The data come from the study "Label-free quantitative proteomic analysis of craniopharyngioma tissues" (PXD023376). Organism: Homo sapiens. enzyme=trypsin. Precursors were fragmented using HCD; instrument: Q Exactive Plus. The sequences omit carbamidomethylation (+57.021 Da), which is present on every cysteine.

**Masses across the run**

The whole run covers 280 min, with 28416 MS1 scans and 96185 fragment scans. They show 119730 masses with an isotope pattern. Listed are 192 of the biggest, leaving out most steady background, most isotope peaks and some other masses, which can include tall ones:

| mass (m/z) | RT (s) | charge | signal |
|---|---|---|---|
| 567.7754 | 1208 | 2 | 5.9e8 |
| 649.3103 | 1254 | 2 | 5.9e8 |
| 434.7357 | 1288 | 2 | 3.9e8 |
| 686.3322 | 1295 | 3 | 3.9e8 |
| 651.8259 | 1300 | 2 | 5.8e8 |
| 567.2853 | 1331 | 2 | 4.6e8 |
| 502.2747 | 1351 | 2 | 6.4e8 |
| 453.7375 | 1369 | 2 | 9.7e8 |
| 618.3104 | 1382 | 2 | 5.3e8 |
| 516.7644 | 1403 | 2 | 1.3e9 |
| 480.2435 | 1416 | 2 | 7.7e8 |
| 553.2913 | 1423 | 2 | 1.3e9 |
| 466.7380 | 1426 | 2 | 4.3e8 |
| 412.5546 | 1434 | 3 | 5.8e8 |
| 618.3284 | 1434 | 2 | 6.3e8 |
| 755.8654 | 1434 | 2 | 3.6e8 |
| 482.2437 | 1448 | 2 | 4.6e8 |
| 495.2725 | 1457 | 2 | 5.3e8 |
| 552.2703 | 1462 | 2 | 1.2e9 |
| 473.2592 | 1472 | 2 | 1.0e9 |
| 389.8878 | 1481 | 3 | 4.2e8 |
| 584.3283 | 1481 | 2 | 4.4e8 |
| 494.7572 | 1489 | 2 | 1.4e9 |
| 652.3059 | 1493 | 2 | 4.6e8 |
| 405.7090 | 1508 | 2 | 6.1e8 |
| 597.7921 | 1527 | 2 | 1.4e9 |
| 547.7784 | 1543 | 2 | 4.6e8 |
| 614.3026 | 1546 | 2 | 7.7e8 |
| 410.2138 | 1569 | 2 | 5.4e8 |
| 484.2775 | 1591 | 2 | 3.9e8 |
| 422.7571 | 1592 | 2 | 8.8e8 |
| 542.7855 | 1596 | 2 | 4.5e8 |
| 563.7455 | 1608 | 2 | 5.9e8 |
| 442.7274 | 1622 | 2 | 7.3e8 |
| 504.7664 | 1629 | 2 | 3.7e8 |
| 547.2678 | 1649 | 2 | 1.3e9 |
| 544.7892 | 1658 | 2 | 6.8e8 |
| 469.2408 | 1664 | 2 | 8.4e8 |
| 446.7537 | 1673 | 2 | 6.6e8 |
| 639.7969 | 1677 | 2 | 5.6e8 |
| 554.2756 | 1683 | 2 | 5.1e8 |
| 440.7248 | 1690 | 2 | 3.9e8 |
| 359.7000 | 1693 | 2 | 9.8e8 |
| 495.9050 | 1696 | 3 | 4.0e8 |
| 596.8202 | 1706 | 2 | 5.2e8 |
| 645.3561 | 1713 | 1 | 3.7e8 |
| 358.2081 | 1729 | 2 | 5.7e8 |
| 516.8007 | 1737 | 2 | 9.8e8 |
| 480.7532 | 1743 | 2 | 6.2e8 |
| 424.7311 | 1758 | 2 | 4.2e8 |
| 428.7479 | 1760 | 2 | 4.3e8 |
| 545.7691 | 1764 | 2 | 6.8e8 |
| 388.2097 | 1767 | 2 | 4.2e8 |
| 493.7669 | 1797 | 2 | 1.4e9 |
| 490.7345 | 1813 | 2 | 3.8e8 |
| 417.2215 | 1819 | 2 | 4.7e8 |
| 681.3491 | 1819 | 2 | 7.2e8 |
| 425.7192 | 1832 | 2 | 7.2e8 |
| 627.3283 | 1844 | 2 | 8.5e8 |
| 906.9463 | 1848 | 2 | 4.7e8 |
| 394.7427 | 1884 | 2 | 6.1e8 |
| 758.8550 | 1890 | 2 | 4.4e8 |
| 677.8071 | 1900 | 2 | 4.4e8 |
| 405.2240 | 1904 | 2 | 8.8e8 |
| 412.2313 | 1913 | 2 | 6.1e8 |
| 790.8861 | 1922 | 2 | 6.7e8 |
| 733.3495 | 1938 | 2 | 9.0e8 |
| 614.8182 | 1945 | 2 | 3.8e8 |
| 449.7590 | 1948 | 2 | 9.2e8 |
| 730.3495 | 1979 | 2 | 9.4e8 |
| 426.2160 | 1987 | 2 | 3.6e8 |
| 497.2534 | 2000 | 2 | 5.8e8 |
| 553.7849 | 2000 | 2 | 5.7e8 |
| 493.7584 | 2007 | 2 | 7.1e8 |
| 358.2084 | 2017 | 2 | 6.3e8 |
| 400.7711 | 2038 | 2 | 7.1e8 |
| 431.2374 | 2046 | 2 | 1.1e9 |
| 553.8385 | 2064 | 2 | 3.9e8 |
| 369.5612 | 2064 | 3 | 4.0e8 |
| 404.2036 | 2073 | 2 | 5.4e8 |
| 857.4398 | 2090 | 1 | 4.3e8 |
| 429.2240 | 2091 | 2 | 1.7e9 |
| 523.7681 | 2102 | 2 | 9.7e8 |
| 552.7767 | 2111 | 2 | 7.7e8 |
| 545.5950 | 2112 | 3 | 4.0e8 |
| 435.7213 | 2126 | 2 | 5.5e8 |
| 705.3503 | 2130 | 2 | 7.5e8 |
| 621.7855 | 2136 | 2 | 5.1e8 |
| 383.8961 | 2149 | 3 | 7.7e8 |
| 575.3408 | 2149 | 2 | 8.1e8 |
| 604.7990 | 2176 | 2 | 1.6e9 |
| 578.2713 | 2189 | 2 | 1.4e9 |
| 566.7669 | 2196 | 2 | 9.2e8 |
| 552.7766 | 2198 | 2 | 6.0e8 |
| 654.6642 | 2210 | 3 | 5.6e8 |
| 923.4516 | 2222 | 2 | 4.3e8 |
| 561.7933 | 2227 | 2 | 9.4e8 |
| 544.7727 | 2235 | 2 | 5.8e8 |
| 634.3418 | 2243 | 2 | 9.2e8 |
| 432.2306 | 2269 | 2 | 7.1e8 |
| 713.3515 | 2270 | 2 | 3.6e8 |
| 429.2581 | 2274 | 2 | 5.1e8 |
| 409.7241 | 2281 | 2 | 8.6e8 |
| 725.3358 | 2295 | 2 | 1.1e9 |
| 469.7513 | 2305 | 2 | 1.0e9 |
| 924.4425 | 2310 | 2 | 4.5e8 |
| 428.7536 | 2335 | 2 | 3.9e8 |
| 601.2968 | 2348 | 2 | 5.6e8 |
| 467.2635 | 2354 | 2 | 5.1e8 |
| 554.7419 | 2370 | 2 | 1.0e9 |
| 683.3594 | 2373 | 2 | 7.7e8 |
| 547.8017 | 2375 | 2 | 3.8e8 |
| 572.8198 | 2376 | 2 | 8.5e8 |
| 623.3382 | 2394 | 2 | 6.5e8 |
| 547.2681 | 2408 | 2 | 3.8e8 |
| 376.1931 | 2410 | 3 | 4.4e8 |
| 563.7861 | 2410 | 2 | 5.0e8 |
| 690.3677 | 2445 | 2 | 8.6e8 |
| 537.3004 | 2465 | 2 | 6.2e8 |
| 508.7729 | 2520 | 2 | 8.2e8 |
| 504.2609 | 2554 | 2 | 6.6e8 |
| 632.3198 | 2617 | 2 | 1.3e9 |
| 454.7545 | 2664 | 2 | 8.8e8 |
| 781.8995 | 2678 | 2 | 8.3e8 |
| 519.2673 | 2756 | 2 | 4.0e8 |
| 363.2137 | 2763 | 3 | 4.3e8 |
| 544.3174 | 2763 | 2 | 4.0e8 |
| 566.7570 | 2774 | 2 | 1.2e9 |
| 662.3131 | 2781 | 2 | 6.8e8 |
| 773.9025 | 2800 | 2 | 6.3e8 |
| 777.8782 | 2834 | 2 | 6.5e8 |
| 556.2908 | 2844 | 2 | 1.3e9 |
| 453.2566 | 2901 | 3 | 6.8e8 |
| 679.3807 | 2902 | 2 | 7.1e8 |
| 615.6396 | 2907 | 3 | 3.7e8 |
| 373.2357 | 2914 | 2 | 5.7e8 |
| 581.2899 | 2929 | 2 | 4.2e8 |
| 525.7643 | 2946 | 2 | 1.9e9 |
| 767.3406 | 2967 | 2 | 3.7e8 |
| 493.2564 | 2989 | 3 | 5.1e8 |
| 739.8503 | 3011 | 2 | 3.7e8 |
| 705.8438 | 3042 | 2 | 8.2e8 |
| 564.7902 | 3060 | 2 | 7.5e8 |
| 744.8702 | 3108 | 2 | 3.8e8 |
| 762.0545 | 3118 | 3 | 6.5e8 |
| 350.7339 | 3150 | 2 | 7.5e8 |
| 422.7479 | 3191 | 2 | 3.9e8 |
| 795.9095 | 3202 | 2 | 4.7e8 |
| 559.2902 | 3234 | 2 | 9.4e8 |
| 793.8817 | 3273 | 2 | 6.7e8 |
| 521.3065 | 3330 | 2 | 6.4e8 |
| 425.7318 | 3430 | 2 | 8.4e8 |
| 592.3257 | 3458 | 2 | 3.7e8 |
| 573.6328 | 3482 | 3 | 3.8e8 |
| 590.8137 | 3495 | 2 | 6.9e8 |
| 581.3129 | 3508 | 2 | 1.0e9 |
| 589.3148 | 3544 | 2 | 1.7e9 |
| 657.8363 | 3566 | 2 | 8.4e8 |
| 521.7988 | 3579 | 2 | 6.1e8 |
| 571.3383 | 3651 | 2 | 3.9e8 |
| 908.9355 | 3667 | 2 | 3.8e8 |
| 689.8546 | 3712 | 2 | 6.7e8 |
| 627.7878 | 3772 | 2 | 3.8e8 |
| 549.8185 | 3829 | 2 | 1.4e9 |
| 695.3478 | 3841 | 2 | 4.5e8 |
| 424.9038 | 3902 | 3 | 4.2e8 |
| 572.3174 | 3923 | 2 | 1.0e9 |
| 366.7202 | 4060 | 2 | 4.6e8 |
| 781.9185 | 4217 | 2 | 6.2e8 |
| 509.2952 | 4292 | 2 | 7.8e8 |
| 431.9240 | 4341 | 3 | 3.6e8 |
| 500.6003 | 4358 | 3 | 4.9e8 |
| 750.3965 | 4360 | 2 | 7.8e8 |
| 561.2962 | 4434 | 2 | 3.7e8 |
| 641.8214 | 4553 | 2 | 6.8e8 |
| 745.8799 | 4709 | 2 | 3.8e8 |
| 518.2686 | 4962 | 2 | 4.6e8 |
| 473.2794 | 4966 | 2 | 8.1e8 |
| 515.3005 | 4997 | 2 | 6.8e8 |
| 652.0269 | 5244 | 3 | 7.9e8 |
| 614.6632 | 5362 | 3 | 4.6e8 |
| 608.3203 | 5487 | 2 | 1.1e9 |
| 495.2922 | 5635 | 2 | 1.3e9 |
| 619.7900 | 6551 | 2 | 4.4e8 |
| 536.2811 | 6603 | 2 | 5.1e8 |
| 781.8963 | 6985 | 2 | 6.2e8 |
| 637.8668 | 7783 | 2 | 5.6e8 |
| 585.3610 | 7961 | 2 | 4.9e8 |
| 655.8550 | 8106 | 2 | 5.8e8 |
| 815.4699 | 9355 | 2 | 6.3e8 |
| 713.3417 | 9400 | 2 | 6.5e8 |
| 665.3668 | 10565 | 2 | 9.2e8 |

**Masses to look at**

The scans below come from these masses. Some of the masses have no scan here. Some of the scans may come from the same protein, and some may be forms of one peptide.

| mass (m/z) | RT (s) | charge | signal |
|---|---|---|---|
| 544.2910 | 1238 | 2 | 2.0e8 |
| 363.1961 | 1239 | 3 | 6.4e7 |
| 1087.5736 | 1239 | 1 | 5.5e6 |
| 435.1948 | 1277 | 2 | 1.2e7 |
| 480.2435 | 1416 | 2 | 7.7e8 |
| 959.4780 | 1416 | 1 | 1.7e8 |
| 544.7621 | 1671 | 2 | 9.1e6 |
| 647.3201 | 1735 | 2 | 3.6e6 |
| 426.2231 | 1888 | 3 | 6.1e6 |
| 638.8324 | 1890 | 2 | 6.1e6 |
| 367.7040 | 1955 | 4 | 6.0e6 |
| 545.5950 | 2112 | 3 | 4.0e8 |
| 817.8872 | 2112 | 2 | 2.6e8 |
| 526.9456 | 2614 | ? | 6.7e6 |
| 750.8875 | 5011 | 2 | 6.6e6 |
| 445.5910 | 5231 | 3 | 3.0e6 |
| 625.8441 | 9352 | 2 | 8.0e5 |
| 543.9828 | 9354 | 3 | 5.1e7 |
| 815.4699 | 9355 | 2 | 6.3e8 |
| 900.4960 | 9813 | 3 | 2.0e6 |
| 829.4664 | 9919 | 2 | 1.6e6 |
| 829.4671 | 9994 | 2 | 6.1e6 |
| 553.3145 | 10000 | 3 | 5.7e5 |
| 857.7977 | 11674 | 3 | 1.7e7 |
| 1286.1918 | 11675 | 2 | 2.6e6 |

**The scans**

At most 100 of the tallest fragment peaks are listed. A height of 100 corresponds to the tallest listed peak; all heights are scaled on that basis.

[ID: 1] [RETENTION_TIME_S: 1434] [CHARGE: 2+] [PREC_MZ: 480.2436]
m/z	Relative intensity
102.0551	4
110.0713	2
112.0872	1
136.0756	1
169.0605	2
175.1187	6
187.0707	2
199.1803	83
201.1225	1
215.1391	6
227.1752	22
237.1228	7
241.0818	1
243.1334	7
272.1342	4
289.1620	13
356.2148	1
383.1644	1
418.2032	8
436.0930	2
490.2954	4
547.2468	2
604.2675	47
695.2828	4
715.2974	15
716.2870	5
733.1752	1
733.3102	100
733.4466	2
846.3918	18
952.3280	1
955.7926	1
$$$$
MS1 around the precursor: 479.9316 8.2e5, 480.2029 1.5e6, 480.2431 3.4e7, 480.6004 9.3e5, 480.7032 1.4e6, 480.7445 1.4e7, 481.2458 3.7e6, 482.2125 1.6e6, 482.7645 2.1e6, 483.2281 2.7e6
Candidates:
* LLEGEENR, almost certain, 99%
Protein: Glial fibrillary acidic protein (GFAP, P14136)
Ions assigned: 102.06 = imm(E); 112.09 = imm(R-NH3); 169.06 = int. EG-H2O; 175.12 = y1; 187.07 = int. EG; 199.18 = a2; 215.14 = int. LE-CO; 227.18 = b2; 243.13 = int. LE; 272.13 = y2-NH3; 289.16 = y2; 356.21 = b3; 418.20 = y3; 547.25 = y4; 604.27 = y5; 715.30 = y6-H2O; 716.29 = y6-NH3; 733.31 = y6; 846.39 = y7

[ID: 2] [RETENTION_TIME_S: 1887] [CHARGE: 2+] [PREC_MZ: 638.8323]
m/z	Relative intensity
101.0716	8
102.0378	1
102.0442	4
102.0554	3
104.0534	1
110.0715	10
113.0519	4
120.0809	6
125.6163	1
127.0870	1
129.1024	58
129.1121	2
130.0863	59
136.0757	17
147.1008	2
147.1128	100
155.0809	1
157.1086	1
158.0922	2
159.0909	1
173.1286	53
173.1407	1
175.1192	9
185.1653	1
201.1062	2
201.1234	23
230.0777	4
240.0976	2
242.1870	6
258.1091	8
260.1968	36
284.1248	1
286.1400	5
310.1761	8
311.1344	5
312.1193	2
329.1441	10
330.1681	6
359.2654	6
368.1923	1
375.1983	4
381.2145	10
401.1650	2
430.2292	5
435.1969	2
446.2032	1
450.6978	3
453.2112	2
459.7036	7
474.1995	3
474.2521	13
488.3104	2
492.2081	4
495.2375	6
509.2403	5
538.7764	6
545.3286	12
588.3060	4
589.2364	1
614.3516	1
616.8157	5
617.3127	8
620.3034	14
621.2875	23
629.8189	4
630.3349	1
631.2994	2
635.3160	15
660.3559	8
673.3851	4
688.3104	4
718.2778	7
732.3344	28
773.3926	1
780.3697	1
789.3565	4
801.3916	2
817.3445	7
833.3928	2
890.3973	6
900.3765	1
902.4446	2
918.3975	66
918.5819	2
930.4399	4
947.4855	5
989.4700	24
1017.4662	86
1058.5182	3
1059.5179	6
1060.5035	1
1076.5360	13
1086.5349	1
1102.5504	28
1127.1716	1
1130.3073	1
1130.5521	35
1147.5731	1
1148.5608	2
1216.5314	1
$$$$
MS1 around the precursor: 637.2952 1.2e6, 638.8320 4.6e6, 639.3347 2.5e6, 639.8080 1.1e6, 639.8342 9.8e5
Candidates:
* TVEMRDGEVIK, almost certain, 99%
Protein: Glial fibrillary acidic protein (GFAP, P14136)
Ions assigned: 102.06 = imm(E); 104.05 = imm(M); 129.10 = y1-H2O; 129.11 = imm(R); 130.09 = y1-NH3; 147.11 = y1; 173.13 = a2; 201.12 = b2; 242.19 = y2-H2O; 260.20 = y2; 286.14 = int. GEV; 330.17 = b3; 359.27 = y3; 401.17 = int. DGEV; 450.70 = b8-H2O++; 459.70 = b8++; 474.25 = y8++; 488.31 = y4; 509.24 = b9++; 538.78 = y9++; 545.33 = y5; 588.31 = y10++; 617.31 = b5; 660.36 = y6; 732.33 = b6; 789.36 = b7; 890.40 = a8; 918.40 = b8; 989.47 = a9; 1017.47 = b9; 1059.52 = y9-NH3; 1076.54 = y9; 1102.55 = a10; 1130.55 = b10

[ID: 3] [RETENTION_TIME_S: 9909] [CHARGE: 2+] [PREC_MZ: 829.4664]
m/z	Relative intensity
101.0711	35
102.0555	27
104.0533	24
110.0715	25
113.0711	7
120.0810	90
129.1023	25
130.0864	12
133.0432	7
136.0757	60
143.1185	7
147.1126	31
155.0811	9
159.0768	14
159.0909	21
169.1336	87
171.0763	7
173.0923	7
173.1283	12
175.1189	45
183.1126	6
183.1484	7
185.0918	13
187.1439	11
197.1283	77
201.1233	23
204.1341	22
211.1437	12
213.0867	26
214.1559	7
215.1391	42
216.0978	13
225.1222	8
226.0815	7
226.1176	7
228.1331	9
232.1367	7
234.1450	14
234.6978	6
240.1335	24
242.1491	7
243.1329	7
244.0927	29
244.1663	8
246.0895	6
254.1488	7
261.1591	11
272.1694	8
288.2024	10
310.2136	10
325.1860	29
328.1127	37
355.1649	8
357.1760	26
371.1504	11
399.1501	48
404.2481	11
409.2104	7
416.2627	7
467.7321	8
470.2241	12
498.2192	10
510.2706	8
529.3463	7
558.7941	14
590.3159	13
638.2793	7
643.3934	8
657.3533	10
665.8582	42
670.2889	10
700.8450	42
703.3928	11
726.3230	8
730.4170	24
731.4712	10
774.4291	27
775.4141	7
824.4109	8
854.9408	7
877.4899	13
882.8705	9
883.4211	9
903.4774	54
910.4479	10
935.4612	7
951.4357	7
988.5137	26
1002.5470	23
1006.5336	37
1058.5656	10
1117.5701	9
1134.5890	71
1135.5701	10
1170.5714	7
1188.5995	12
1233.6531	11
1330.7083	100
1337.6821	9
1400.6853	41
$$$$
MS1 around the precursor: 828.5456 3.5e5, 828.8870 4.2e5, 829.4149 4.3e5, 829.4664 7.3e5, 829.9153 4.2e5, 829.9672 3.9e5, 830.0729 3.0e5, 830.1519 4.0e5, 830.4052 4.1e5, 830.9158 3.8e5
Candidates:
* ITIPVQT[Formyl]FSNLQIR, highly likely, 90%
Protein: Glial fibrillary acidic protein (GFAP, P14136)
Ions assigned: 101.07 = imm(Q); 120.08 = imm(F); 175.12 = y1; 187.14 = a2; 197.13 = b2-H2O; 215.14 = b2; 288.20 = y2; 310.21 = b3-H2O; 325.19 = int. PVQ; 357.18 = int. VQT[Formyl]; 416.26 = y3; 529.35 = y4; 558.79 = y9-H2O++; 643.39 = y5; 657.35 = y11-NH3++; 665.86 = y11++; 730.42 = y6; 877.49 = y7; 988.51 = y8-H2O; 1006.53 = y8; 1117.57 = y9-NH3; 1134.59 = y9; 1233.65 = y10; 1330.71 = y11

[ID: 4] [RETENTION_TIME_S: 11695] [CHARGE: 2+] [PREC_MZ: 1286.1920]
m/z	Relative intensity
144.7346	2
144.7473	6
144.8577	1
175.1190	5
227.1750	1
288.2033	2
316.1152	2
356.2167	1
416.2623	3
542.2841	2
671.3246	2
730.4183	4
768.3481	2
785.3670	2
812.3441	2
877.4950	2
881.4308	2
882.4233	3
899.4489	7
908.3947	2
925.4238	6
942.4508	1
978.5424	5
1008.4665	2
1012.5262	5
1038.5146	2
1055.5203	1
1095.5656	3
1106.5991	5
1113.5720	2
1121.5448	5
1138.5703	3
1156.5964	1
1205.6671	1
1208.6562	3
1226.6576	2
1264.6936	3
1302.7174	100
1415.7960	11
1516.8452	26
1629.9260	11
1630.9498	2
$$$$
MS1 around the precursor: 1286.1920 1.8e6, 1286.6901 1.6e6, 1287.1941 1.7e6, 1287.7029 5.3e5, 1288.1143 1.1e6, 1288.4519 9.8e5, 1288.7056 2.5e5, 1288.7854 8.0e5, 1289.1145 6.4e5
Against scan 1, this peptide measures about 1611.90 Da heavier. Shared peaks include that scan's b2, b3 and y1.
Candidates:
* LLEGEENR[Deamidated]ITIPVQTFSNLQIR, highly likely, 90%
Protein: Glial fibrillary acidic protein (GFAP, P14136)
Ions assigned: 175.12 = y1; 227.18 = b2; 288.20 = y2; 316.12 = int. EGE; 356.22 = b3; 416.26 = y3; 542.28 = b5; 671.32 = b6; 730.42 = y6; 768.35 = b7-NH3; 785.37 = b7; 877.50 = y7; 925.42 = b8-NH3; 942.45 = b8; 978.54 = y8; 1038.51 = b9-NH3; 1055.52 = b9; 1106.60 = y9; 1138.57 = b10-H2O; 1156.60 = b10; 1205.67 = y10; 1302.72 = y11; 1415.80 = y12; 1516.85 = y13; 1629.93 = y14

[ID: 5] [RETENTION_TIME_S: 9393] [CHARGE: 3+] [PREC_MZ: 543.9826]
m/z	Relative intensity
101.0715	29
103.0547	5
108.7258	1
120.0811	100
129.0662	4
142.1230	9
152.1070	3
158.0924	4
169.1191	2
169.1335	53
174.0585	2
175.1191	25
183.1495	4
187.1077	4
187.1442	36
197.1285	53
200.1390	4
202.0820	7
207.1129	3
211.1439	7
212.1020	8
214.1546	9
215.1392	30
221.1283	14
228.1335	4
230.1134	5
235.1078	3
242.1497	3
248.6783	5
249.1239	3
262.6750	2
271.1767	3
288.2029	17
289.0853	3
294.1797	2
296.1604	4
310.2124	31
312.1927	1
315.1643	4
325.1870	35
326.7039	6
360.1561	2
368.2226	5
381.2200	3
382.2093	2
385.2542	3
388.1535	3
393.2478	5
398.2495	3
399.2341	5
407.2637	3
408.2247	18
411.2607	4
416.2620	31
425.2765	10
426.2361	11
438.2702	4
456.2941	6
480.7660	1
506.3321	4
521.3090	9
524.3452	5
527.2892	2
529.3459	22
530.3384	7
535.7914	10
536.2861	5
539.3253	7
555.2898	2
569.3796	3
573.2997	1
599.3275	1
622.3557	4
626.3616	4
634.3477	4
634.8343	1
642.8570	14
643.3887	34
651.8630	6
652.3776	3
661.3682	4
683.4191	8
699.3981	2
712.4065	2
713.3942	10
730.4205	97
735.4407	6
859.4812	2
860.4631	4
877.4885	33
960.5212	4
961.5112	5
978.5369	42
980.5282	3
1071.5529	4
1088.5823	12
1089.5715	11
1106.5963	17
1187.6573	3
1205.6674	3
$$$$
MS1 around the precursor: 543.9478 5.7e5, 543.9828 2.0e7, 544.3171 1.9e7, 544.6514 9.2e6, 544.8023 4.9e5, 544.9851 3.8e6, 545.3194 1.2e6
Against scan 3, the neutral mass is about 27.99 Da lighter. Recurring here: that scan's b2, y1, y2, y3, y4, y5, y6 and y7. Moved by the same mass, divided by the ion's charge: scan 3's y8 to 978.54, y9 to 1106.60, y10 to 1205.67, y11++ to 651.86.
Candidates:
* ITIPVQTFSNLQIR, almost certain, 99%
Protein: Glial fibrillary acidic protein (GFAP, P14136)
Ions assigned: 101.07 = imm(Q); 120.08 = imm(F); 158.09 = y1-NH3; 175.12 = y1; 183.15 = int. IP-CO; 187.14 = a2; 197.13 = b2-H2O; 200.14 = int. VQ-CO; 202.08 = int. SN; 207.11 = int. FS-CO; 211.14 = int. IP; 212.10 = int. QT-H2O; 214.15 = int. LQ-CO; 215.14 = b2; 221.13 = int. TF-CO; 228.13 = int. VQ; 230.11 = int. QT; 235.11 = int. FS; 242.15 = int. LQ; 249.12 = int. TF; 271.18 = y2-NH3; 288.20 = y2; 294.18 = int. TIP-H2O; 310.21 = b3-H2O; 312.19 = int. TIP; 315.16 = int. SNL; 325.19 = int. PVQ; 398.25 = y3-H2O; 399.23 = y3-NH3; 407.26 = b4-H2O; 411.26 = int. TIPV; 416.26 = y3; 425.28 = b4; 426.24 = int. PVQT; 438.27 = int. IPVQ; 480.77 = y8-H2O++; 506.33 = b5-H2O; 524.35 = b5; 529.35 = y4; 573.30 = int. PVQTF; 626.36 = y5-NH3; 642.86 = y11-H2O++; 643.39 = y5; 651.86 = y11++; 699.40 = y12-H2O++; 712.41 = y6-H2O; 713.39 = y6-NH3; 730.42 = y6; 735.44 = b7-H2O; 859.48 = y7-H2O; 860.46 = y7-NH3; 877.49 = y7; 960.52 = y8-H2O; 961.51 = y8-NH3; 978.54 = y8; 1088.58 = y9-H2O; 1089.57 = y9-NH3; 1106.60 = y9; 1187.66 = y10-H2O; 1205.67 = y10

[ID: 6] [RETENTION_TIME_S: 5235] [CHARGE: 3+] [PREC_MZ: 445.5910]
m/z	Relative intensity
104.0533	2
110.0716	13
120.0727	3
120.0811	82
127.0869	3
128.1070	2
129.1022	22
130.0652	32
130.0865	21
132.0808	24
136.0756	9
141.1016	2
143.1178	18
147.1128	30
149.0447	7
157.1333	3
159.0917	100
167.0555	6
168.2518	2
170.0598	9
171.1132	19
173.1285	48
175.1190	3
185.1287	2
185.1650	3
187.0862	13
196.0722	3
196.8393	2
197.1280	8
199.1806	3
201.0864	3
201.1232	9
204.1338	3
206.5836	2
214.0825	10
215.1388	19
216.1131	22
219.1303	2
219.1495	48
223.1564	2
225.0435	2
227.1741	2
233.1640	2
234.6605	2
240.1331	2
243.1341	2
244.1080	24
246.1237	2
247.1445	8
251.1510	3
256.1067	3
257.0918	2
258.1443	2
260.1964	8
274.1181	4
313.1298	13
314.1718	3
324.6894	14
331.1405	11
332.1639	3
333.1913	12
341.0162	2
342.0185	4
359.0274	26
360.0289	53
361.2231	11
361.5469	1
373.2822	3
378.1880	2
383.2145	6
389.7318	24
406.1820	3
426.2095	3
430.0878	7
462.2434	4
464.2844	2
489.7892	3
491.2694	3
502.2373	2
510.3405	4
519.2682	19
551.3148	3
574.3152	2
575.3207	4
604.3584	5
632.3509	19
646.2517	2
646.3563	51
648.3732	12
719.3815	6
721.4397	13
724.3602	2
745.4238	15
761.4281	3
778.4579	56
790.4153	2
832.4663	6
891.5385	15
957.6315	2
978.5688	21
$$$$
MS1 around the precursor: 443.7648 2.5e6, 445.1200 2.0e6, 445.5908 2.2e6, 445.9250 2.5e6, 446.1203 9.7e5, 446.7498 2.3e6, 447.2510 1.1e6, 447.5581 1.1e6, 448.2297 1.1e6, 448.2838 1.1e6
Candidates:
* LGWSIGPNHLIK, almost certain, 99%
Protein: Kynurenine--oxoglutarate transaminase 3 (KYAT3, Q6YP21)
Ions assigned: 110.07 = imm(H); 129.10 = y1-H2O; 130.09 = y1-NH3; 143.12 = a2; 147.11 = y1; 159.09 = imm(W); 171.11 = b2; 240.13 = int. SIG-H2O; 258.14 = int. SIG; 260.20 = y2; 313.13 = int. GWS-H2O; 331.14 = int. GWS; 361.22 = y6++; 373.28 = y3; 389.73 = y7++; 406.18 = int. GPNH; 426.21 = b4-H2O; 462.24 = int. PNHL; 489.79 = y9++; 510.34 = y4; 574.32 = y10-NH3++; 721.44 = y6; 761.43 = y7-NH3; 778.46 = y7; 891.54 = y8; 978.57 = y9

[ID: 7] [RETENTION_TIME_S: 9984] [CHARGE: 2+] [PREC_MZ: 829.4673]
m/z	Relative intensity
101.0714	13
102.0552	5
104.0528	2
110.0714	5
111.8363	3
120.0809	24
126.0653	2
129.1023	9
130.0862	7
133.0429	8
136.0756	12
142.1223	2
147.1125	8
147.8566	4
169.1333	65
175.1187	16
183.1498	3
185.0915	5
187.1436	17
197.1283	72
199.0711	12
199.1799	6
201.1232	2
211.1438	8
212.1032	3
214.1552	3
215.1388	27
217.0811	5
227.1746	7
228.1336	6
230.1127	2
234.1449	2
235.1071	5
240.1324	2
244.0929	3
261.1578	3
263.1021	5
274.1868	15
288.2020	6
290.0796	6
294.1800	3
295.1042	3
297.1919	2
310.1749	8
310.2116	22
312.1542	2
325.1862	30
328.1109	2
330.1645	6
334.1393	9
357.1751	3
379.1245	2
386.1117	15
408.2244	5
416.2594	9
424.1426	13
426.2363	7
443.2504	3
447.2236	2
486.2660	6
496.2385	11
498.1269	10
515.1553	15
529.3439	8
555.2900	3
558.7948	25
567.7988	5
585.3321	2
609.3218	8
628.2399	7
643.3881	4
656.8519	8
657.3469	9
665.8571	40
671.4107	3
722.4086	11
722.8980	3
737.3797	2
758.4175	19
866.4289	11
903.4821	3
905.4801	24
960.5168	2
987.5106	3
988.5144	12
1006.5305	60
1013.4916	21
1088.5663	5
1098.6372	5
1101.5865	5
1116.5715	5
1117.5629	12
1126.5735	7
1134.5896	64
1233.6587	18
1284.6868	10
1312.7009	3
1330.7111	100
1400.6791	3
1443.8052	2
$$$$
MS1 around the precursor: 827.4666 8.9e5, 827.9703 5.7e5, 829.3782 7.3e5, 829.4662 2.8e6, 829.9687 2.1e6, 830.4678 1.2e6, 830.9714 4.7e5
The same precursor as scan 3. A modification may sit on another residue here, which would move the fragments between the two sites. The peaks in common include scan 3's y3, y4, y5, y8, y9, y10, y11 and y11++.
Candidates:
* ITIPVQTFS[Formyl]NLQIR, highly likely, 90%
Protein: Glial fibrillary acidic protein (GFAP, P14136)
Ions assigned: 101.07 = imm(Q); 120.08 = imm(F); 175.12 = y1; 183.15 = int. IP-CO; 187.14 = a2; 197.13 = b2-H2O; 211.14 = int. IP; 212.10 = int. QT-H2O; 215.14 = b2; 228.13 = int. VQ; 230.11 = int. QT; 235.11 = int. FS[Formyl]-CO; 263.10 = int. FS[Formyl]; 288.20 = y2; 310.21 = b3-H2O; 325.19 = int. PVQ; 416.26 = y3; 426.24 = int. PVQT; 529.34 = y4; 558.79 = y9-H2O++; 567.80 = y9++; 643.39 = y5; 656.85 = y11-H2O++; 657.35 = y11-NH3++; 665.86 = y11++; 722.41 = y12++; 758.42 = y6; 905.48 = y7; 988.51 = y8-H2O; 1006.53 = y8; 1116.57 = y9-H2O; 1117.56 = y9-NH3; 1134.59 = y9; 1233.66 = y10; 1312.70 = y11-H2O; 1330.71 = y11; 1443.81 = y12

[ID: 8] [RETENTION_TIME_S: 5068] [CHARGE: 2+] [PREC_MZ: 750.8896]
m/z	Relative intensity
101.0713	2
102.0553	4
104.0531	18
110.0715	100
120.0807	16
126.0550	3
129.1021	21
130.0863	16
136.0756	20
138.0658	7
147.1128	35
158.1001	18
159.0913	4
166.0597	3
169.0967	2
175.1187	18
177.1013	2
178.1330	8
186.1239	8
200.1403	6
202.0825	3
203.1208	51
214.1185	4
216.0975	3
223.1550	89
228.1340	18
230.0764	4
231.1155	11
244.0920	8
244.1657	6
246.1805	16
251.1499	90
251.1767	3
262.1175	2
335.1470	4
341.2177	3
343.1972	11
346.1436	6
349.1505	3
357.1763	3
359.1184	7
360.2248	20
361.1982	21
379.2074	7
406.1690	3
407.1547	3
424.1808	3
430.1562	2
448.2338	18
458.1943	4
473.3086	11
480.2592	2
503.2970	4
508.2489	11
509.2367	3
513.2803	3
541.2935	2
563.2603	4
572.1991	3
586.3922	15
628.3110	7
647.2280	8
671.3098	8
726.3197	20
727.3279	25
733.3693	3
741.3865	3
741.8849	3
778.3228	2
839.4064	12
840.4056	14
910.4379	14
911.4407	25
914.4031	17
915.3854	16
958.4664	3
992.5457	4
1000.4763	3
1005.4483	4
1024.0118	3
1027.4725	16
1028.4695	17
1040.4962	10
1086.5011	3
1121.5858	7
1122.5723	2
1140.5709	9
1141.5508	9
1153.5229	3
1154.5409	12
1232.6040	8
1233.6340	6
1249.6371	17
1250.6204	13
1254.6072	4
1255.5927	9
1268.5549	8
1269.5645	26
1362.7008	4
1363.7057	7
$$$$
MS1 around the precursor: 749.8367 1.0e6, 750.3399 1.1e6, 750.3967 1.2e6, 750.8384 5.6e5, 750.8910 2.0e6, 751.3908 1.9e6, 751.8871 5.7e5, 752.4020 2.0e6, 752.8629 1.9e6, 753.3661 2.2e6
Candidates:
* HLQEYQ[Deamidated]DLLNVK, highly likely, 95%
Protein: Glial fibrillary acidic protein (GFAP, P14136)
Ions assigned: 101.07 = imm(Q); 102.06 = imm(E); 110.07 = imm(H); 129.10 = y1-H2O; 130.09 = y1-NH3; 136.08 = imm(Y); 147.11 = y1; 186.12 = int. NV-CO; 200.14 = int. LN-CO; 214.12 = int. NV; 223.16 = a2; 228.13 = int. LN; 246.18 = y2; 251.15 = b2; 341.22 = int. LLN; 343.20 = y3-NH3; 360.22 = y3; 361.20 = b3-H2O; 379.21 = b3; 458.19 = b7++; 473.31 = y4; 480.26 = a4; 508.25 = b4; 586.39 = y5; 671.31 = b5; 741.88 = parent-H2O++; 915.39 = b7; 1000.48 = a8; 1028.47 = b8; 1122.57 = y9; 1141.55 = b9; 1232.60 = y10-H2O; 1250.62 = y10; 1255.59 = b10; 1363.71 = y11

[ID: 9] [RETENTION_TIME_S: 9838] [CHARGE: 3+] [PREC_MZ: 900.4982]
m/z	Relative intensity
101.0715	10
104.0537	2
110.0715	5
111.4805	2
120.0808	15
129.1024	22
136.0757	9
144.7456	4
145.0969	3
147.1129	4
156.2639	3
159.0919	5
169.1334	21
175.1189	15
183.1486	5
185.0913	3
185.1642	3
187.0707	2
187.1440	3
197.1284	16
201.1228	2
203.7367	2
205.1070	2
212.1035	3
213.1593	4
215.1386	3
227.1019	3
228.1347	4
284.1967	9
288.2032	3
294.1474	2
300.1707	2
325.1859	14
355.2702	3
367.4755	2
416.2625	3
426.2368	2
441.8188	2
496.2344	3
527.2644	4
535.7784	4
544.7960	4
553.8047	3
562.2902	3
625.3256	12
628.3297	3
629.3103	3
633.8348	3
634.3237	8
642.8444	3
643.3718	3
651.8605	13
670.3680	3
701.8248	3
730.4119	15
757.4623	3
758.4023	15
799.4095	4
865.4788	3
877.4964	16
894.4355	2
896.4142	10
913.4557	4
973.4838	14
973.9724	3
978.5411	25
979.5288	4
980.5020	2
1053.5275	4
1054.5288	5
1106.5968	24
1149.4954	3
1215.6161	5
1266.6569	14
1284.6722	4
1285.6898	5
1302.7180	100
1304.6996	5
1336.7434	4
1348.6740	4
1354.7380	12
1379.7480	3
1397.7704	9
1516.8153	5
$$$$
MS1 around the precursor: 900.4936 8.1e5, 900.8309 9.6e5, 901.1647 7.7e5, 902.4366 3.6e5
Compared with scan 4, this peptide measures about 128.10 Da heavier. The peaks in common include scan 4's y1, y2, y3, y6, y7, y8, y9 and y11. Shifted by that mass: scan 4's b2 to 355.27 (b3 here), b6 to 799.41 (b7 here), b7 to 913.46 (b8 here), b10 to 1284.67 (b11 here).
Candidates:
* KLLEGEENR[Deamidated]ITIPVQTFSNLQIR, highly likely, 90%
Protein: Glial fibrillary acidic protein (GFAP, P14136)
Ions assigned: 101.07 = imm(Q); 120.08 = imm(F); 169.13 = b3-H2O++; 175.12 = y1; 187.07 = int. EG; 187.14 = int. IT-CO; 197.13 = int. PV; 215.14 = int. IT; 228.13 = int. VQ; 288.20 = y2; 325.19 = int. PVQ; 355.27 = b3; 416.26 = y3; 426.24 = int. PVQT; 527.26 = b9-NH3++; 535.78 = b9++; 544.80 = y9-H2O++; 553.80 = y9++; 633.83 = b11-H2O++; 634.32 = b11-NH3++; 642.84 = b11++; 651.86 = y11++; 670.37 = b6; 730.41 = y6; 799.41 = b7; 877.50 = y7; 913.46 = b8; 978.54 = y8; 1053.53 = b9-NH3; 1106.60 = y9; 1266.66 = b11-H2O; 1284.67 = b11; 1285.69 = y11-NH3; 1302.72 = y11; 1379.75 = b12-H2O; 1397.77 = b12

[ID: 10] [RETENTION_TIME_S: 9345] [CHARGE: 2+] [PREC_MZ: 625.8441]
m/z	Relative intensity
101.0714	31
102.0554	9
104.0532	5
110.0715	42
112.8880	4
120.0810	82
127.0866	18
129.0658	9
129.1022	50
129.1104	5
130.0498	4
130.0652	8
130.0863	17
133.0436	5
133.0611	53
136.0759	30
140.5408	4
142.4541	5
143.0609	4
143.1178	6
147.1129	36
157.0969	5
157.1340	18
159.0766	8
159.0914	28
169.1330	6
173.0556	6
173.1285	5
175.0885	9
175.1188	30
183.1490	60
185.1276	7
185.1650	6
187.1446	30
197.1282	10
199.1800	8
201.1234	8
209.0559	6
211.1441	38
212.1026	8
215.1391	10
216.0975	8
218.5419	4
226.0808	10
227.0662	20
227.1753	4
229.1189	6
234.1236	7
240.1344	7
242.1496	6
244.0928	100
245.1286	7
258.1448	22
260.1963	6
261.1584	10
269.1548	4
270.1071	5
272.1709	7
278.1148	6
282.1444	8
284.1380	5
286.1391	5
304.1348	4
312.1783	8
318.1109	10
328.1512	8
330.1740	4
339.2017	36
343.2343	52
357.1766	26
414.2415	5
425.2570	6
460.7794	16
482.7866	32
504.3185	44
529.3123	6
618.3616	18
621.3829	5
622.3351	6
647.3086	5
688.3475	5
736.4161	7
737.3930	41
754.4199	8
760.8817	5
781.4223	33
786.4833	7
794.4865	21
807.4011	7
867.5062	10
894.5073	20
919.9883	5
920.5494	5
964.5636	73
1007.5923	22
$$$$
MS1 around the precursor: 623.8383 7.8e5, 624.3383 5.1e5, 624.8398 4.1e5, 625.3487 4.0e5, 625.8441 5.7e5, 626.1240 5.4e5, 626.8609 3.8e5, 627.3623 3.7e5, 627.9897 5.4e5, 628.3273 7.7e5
Candidates:
* DQLLYNPFLK, almost certain, 99%
Protein: Polypeptide N-acetylgalactosaminyltransferase 3 (GALNT3, Q14435)
Ions assigned: 101.07 = imm(Q); 120.08 = imm(F); 129.10 = y1-H2O; 130.09 = y1-NH3; 136.08 = imm(Y); 147.11 = y1; 216.10 = a2; 226.08 = b2-H2O; 227.07 = b2-NH3; 244.09 = b2; 260.20 = y2; 357.18 = b3; 504.32 = y4; 618.36 = y5; 781.42 = y6; 894.51 = y7; 1007.59 = y8

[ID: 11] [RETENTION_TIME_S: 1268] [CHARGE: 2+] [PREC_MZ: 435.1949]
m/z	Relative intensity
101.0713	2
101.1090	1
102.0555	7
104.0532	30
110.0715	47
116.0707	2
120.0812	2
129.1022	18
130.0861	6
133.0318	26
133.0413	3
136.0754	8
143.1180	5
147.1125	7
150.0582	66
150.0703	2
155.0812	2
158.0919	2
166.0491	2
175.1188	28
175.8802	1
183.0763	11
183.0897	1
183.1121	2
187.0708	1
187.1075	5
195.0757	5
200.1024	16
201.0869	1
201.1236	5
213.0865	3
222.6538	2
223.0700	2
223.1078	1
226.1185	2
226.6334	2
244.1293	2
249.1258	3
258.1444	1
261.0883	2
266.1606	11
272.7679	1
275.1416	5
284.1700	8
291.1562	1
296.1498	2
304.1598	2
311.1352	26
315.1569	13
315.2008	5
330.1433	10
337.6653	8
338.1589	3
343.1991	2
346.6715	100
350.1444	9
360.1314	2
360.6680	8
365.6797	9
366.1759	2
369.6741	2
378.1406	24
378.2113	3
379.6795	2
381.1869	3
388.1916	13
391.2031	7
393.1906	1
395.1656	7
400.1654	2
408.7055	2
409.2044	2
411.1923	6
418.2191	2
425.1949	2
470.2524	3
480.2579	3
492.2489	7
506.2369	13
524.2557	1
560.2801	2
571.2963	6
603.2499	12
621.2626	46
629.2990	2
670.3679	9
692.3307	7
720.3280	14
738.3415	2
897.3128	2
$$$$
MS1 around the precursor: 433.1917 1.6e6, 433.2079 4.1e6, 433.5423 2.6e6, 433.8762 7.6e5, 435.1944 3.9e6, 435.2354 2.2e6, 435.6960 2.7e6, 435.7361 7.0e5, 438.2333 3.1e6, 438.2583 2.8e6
Candidates:
* [Gln->pyro-Glu]-QEHKDVM, almost certain, 99%
Protein: Glial fibrillary acidic protein (GFAP, P14136)
Ions assigned: 101.07 = imm(Q); 102.06 = imm(E); 104.05 = imm(M); 110.07 = imm(H); 150.06 = y1; 213.09 = a2; 223.07 = b2-H2O; 244.13 = int. KD; 249.13 = y2; 266.16 = int. HK; 311.14 = b5++; 315.16 = y5++; 343.20 = int. KDV; 350.14 = a3; 360.13 = b3-H2O; 360.67 = b6++; 378.14 = b3; 379.68 = y6++; 381.19 = int. HKD; 480.26 = int. HKDV; 492.25 = y4; 506.24 = b4; 603.25 = b5-H2O; 621.26 = b5; 629.30 = y5; 692.33 = a6; 720.33 = b6

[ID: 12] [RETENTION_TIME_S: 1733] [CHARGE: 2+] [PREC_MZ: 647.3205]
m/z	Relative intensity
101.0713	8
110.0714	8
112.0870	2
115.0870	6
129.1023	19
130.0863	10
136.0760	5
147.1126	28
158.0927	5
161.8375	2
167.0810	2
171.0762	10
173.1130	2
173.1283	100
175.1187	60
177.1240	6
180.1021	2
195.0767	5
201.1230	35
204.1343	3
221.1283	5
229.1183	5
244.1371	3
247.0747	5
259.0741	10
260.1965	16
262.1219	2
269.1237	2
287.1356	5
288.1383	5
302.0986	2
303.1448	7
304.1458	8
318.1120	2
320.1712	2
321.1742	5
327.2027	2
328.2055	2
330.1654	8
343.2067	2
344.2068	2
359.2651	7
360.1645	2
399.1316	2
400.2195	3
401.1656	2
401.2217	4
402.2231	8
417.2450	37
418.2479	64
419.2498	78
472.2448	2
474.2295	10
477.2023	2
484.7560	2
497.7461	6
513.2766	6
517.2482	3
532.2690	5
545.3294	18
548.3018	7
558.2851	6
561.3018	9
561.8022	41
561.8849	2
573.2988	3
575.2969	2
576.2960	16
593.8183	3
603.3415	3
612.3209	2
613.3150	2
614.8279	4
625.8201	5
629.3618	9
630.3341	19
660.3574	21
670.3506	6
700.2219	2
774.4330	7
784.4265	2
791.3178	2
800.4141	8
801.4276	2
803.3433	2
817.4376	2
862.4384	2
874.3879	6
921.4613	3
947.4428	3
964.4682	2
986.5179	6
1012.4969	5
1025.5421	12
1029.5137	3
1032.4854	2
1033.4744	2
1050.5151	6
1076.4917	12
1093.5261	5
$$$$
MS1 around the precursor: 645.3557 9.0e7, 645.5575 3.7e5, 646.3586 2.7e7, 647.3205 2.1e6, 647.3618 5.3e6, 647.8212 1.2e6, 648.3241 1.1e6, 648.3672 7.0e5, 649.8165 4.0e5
Relative to scan 2, this peptide measures about 16.98 Da heavier. Recurring here: scan 2's b2, b3, y1, y2, y3, y5 and y6. Shifted by that mass: that scan's y9 to 1093.53.
Candidates:
* TVEM[Oxidation]R[Deamidated]DGEVIK, highly likely, 90%
Protein: Glial fibrillary acidic protein (GFAP, P14136)
Ions assigned: 129.10 = y1-H2O; 130.09 = y1-NH3; 147.11 = y1; 173.13 = a2; 201.12 = b2; 260.20 = y2; 302.10 = int. DGE; 330.17 = b3; 359.27 = y3; 400.22 = y7-H2O++; 401.17 = int. DGEV; 474.23 = y8-NH3++; 477.20 = b4; 545.33 = y5; 660.36 = y6; 800.41 = y7-NH3; 817.44 = y7; 947.44 = y8-NH3; 964.47 = y8; 1029.51 = y9-CH4SO; 1076.49 = y9-NH3; 1093.53 = y9

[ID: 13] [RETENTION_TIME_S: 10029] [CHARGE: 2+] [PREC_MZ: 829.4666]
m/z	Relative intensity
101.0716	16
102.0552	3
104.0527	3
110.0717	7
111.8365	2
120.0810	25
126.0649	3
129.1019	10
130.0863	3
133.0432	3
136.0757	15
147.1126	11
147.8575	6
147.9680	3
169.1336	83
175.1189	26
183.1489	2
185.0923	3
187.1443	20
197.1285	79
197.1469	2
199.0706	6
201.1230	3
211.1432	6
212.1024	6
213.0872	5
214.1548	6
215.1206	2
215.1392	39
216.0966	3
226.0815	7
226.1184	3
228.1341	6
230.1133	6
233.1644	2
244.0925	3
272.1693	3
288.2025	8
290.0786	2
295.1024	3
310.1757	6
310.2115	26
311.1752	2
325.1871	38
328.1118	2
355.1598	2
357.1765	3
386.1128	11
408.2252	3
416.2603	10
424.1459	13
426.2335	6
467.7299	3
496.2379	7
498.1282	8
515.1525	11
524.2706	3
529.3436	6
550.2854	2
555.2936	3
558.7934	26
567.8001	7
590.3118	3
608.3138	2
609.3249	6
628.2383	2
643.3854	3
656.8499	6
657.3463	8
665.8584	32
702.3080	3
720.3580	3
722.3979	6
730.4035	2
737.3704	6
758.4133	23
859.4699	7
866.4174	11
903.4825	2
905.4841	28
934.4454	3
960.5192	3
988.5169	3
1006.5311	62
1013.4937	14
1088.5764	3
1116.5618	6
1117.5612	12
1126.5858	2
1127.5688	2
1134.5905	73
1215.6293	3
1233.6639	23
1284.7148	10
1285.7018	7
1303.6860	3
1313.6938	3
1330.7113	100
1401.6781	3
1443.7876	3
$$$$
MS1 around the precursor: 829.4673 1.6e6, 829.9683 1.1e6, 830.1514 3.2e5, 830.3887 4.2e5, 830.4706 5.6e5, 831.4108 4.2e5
The same precursor as scan 3, but 2 min later. A modification may sit on another residue here, which would move the fragments between the two sites. The peaks in common include scan 3's y3, y4, y5, y8, y9, y10, y11 and y11++.
Candidates:
* ITIPVQTFS[Formyl]NLQIR, highly likely, 90%
Protein: Glial fibrillary acidic protein (GFAP, P14136)
Ions assigned: 101.07 = imm(Q); 120.08 = imm(F); 175.12 = y1; 183.15 = int. IP-CO; 187.14 = a2; 197.13 = b2-H2O; 211.14 = int. IP; 212.10 = int. QT-H2O; 215.14 = b2; 228.13 = int. VQ; 230.11 = int. QT; 288.20 = y2; 310.21 = b3-H2O; 325.19 = int. PVQ; 416.26 = y3; 426.23 = int. PVQT; 529.34 = y4; 558.79 = y9-H2O++; 567.80 = y9++; 643.39 = y5; 656.85 = y11-H2O++; 657.35 = y11-NH3++; 665.86 = y11++; 722.40 = y12++; 758.41 = y6; 905.48 = y7; 988.52 = y8-H2O; 1006.53 = y8; 1117.56 = y9-NH3; 1134.59 = y9; 1233.66 = y10; 1313.69 = y11-NH3; 1330.71 = y11; 1443.79 = y12

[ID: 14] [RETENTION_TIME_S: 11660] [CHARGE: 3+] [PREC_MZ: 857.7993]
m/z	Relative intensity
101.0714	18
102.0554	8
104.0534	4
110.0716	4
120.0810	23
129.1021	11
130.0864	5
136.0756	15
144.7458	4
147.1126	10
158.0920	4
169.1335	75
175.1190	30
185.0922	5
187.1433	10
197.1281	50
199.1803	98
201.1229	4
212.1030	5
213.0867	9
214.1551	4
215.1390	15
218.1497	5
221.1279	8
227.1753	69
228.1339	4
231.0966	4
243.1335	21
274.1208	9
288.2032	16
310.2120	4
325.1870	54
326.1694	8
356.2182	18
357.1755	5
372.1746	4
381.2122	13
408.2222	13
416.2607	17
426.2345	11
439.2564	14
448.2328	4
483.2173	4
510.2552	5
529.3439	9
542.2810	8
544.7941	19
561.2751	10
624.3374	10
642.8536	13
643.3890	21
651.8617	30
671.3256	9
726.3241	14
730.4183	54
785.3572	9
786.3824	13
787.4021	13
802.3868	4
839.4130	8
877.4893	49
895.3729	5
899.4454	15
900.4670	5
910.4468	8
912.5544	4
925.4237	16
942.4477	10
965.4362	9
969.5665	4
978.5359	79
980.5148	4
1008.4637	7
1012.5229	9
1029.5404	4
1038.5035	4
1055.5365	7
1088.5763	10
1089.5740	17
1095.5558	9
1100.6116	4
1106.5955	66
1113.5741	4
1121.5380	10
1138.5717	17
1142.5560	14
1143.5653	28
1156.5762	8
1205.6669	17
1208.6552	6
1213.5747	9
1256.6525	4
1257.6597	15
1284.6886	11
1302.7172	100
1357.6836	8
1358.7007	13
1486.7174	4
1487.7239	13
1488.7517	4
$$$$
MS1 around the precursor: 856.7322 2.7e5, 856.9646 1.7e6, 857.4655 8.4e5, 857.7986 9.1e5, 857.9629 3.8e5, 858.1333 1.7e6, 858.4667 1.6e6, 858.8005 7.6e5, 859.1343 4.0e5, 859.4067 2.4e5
Same neutral mass as scan 4, at another charge. Shared peaks include scan 4's y2, y3, y6, y7, y8, y9, y10 and y11.
Candidates:
* LLEGEENR[Deamidated]ITIPVQTFSNLQIR, highly likely, 90%
Protein: Glial fibrillary acidic protein (GFAP, P14136)
Ions assigned: 101.07 = imm(Q); 102.06 = imm(E); 120.08 = imm(F); 158.09 = y1-NH3; 169.13 = int. PV-CO; 175.12 = y1; 187.14 = int. IT-CO; 197.13 = int. PV; 199.18 = a2; 215.14 = int. IT; 227.18 = b2; 228.13 = int. VQ; 243.13 = int. LE; 288.20 = y2; 310.21 = int. IPV; 325.19 = int. PVQ; 356.22 = b3; 416.26 = y3; 426.23 = int. PVQT; 529.34 = y4; 542.28 = b5; 544.79 = y9-H2O++; 642.85 = y11-H2O++; 643.39 = y5; 651.86 = y11++; 671.33 = b6; 730.42 = y6; 877.49 = y7; 925.42 = b8-NH3; 942.45 = b8; 978.54 = y8; 1038.50 = b9-NH3; 1055.54 = b9; 1088.58 = y9-H2O; 1089.57 = y9-NH3; 1106.60 = y9; 1138.57 = b10-H2O; 1156.58 = b10; 1205.67 = y10; 1302.72 = y11

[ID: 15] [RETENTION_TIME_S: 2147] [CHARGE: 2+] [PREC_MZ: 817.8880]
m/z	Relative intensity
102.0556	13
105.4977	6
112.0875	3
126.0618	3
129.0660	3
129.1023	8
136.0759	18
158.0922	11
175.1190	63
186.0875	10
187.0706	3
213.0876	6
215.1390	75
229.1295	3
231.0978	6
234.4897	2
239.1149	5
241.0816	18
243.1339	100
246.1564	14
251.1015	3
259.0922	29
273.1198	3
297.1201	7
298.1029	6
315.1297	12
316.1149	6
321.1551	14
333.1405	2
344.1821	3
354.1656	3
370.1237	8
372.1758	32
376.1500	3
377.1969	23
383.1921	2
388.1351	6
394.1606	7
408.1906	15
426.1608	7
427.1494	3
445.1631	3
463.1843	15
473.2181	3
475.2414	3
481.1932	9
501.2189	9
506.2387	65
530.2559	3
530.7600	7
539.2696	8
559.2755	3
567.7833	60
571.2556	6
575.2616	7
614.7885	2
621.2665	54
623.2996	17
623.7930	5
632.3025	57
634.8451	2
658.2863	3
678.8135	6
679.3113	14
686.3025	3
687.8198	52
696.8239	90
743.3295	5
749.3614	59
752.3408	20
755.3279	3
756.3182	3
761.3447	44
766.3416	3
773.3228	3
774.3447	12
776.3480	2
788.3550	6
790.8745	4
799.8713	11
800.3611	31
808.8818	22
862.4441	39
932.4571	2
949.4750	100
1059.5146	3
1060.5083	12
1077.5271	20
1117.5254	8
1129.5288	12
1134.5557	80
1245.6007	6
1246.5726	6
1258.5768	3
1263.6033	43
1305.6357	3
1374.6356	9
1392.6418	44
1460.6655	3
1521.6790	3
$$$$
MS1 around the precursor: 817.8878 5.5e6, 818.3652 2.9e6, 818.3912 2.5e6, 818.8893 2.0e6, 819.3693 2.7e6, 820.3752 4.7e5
Candidates:
* LEEEGQSLKDEMAR, almost certain, 99%
Protein: Glial fibrillary acidic protein (GFAP, P14136)
Ions assigned: 102.06 = imm(E); 112.09 = imm(R-NH3); 158.09 = y1-NH3; 175.12 = y1; 186.09 = int. GQ; 187.07 = int. EG; 215.14 = a2; 229.13 = y2-NH3; 231.10 = int. EE-CO; 241.08 = int. EE-H2O; 243.13 = b2; 246.16 = y2; 259.09 = int. EE; 273.12 = int. GQS; 297.12 = int. EGQ-H2O; 298.10 = int. EEG-H2O; 315.13 = int. EGQ; 316.11 = int. EEG; 344.18 = a3; 354.17 = b3-H2O; 370.12 = int. EEE-H2O; 372.18 = b3; 377.20 = y3; 388.14 = int. EEE; 475.24 = y8++; 501.22 = b4; 506.24 = y4; 530.76 = y9-NH3++; 539.27 = y9++; 567.78 = y10++; 621.27 = y5; 623.30 = y11-H2O++; 623.79 = y11-NH3++; 632.30 = y11++; 686.30 = b6; 687.82 = y12-H2O++; 696.82 = y12++; 749.36 = y6; 752.34 = y13-H2O++; 761.34 = y13++; 773.32 = b7; 808.88 = parent-H2O++; 862.44 = y7; 932.46 = y8-NH3; 949.48 = y8; 1059.51 = y9-H2O; 1060.51 = y9-NH3; 1077.53 = y9; 1117.53 = y10-NH3; 1129.53 = b10; 1134.56 = y10; 1246.57 = y11-NH3; 1258.58 = b11; 1263.60 = y11; 1374.64 = y12-H2O; 1392.64 = y12; 1460.67 = b13; 1521.68 = y13

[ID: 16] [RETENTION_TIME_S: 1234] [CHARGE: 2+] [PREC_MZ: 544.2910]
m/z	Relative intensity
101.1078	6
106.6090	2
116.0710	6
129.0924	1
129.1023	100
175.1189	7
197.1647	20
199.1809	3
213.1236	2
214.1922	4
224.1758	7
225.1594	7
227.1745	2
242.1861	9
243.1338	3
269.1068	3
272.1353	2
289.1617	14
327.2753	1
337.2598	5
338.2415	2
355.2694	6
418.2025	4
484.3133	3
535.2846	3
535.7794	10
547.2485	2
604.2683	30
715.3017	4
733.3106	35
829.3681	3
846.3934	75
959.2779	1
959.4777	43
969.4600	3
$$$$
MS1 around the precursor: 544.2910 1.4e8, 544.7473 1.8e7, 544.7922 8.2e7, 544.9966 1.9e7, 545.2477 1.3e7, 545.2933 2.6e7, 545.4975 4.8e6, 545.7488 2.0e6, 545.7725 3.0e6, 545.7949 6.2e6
Against scan 1, this peptide measures about 128.09 Da heavier. Shared peaks include scan 1's y1, y2, y3, y4, y5, y6 and y7. Shifted by that mass: that scan's b2 to 355.27 (b3 here), b3 to 484.31 (b4 here).
Candidates:
* KLLEGEENR, almost certain, 99%
Protein: Glial fibrillary acidic protein (GFAP, P14136)
Ions assigned: 101.11 = a1; 175.12 = y1; 199.18 = int. LL-CO; 214.19 = a2; 224.18 = b2-H2O; 225.16 = b2-NH3; 227.17 = int. LL; 242.19 = b2; 243.13 = int. LE; 272.14 = y2-NH3; 289.16 = y2; 327.28 = a3; 337.26 = b3-H2O; 338.24 = b3-NH3; 355.27 = b3; 418.20 = y3; 484.31 = b4; 535.28 = parent-H2O++; 535.78 = parent-NH3++; 547.25 = y4; 604.27 = y5; 715.30 = y6-H2O; 733.31 = y6; 829.37 = y7-NH3; 846.39 = y7; 959.48 = y8

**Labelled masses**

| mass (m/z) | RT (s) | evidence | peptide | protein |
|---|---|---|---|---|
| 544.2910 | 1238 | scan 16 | KLLEGEENR | GFAP |
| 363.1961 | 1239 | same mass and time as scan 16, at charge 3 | KLLEGEENR | GFAP |
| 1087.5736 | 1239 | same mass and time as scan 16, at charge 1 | KLLEGEENR | GFAP |
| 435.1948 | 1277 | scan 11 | [Gln->pyro-Glu]-QEHKDVM | GFAP |
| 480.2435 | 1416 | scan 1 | LLEGEENR | GFAP |
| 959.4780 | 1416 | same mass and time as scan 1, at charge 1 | LLEGEENR | GFAP |
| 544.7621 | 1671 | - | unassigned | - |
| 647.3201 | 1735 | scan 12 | TVEM[Oxidation]R[Deamidated]DGEVIK | GFAP |
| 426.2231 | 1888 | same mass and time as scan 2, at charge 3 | TVEMRDGEVIK | GFAP |
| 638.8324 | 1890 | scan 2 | TVEMRDGEVIK | GFAP |
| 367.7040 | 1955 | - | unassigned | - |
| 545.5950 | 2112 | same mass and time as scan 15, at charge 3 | LEEEGQSLKDEMAR | GFAP |
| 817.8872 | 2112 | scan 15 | LEEEGQSLKDEMAR | GFAP |
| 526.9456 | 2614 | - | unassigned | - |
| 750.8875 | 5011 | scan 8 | HLQEYQ[Deamidated]DLLNVK | GFAP |
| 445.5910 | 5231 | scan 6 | LGWSIGPNHLIK | KYAT3 |
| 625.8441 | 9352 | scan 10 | DQLLYNPFLK | GALNT3 |
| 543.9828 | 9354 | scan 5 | ITIPVQTFSNLQIR | GFAP |
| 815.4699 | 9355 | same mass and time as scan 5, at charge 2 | ITIPVQTFSNLQIR | GFAP |
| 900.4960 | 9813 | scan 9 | KLLEGEENR[Deamidated]ITIPVQTFSNLQIR | GFAP |
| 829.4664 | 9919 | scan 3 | ITIPVQT[Formyl]FSNLQIR | GFAP |
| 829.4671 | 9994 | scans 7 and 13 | ITIPVQTFS[Formyl]NLQIR | GFAP |
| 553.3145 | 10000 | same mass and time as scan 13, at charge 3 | ITIPVQTFS[Formyl]NLQIR | GFAP |
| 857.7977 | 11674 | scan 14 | LLEGEENR[Deamidated]ITIPVQTFSNLQIR | GFAP |
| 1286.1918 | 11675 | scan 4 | LLEGEENR[Deamidated]ITIPVQTFSNLQIR | GFAP |

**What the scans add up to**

- Scans 1, 2, 3, 4, 5, 7, 8, 9, 11, 12, 13, 14, 15 and 16: 9 peptides of Glial fibrillary acidic protein (GFAP, P14136). These scans cover residues 331-356, 368-390, 412-422 and 426-432 of its 432 residues.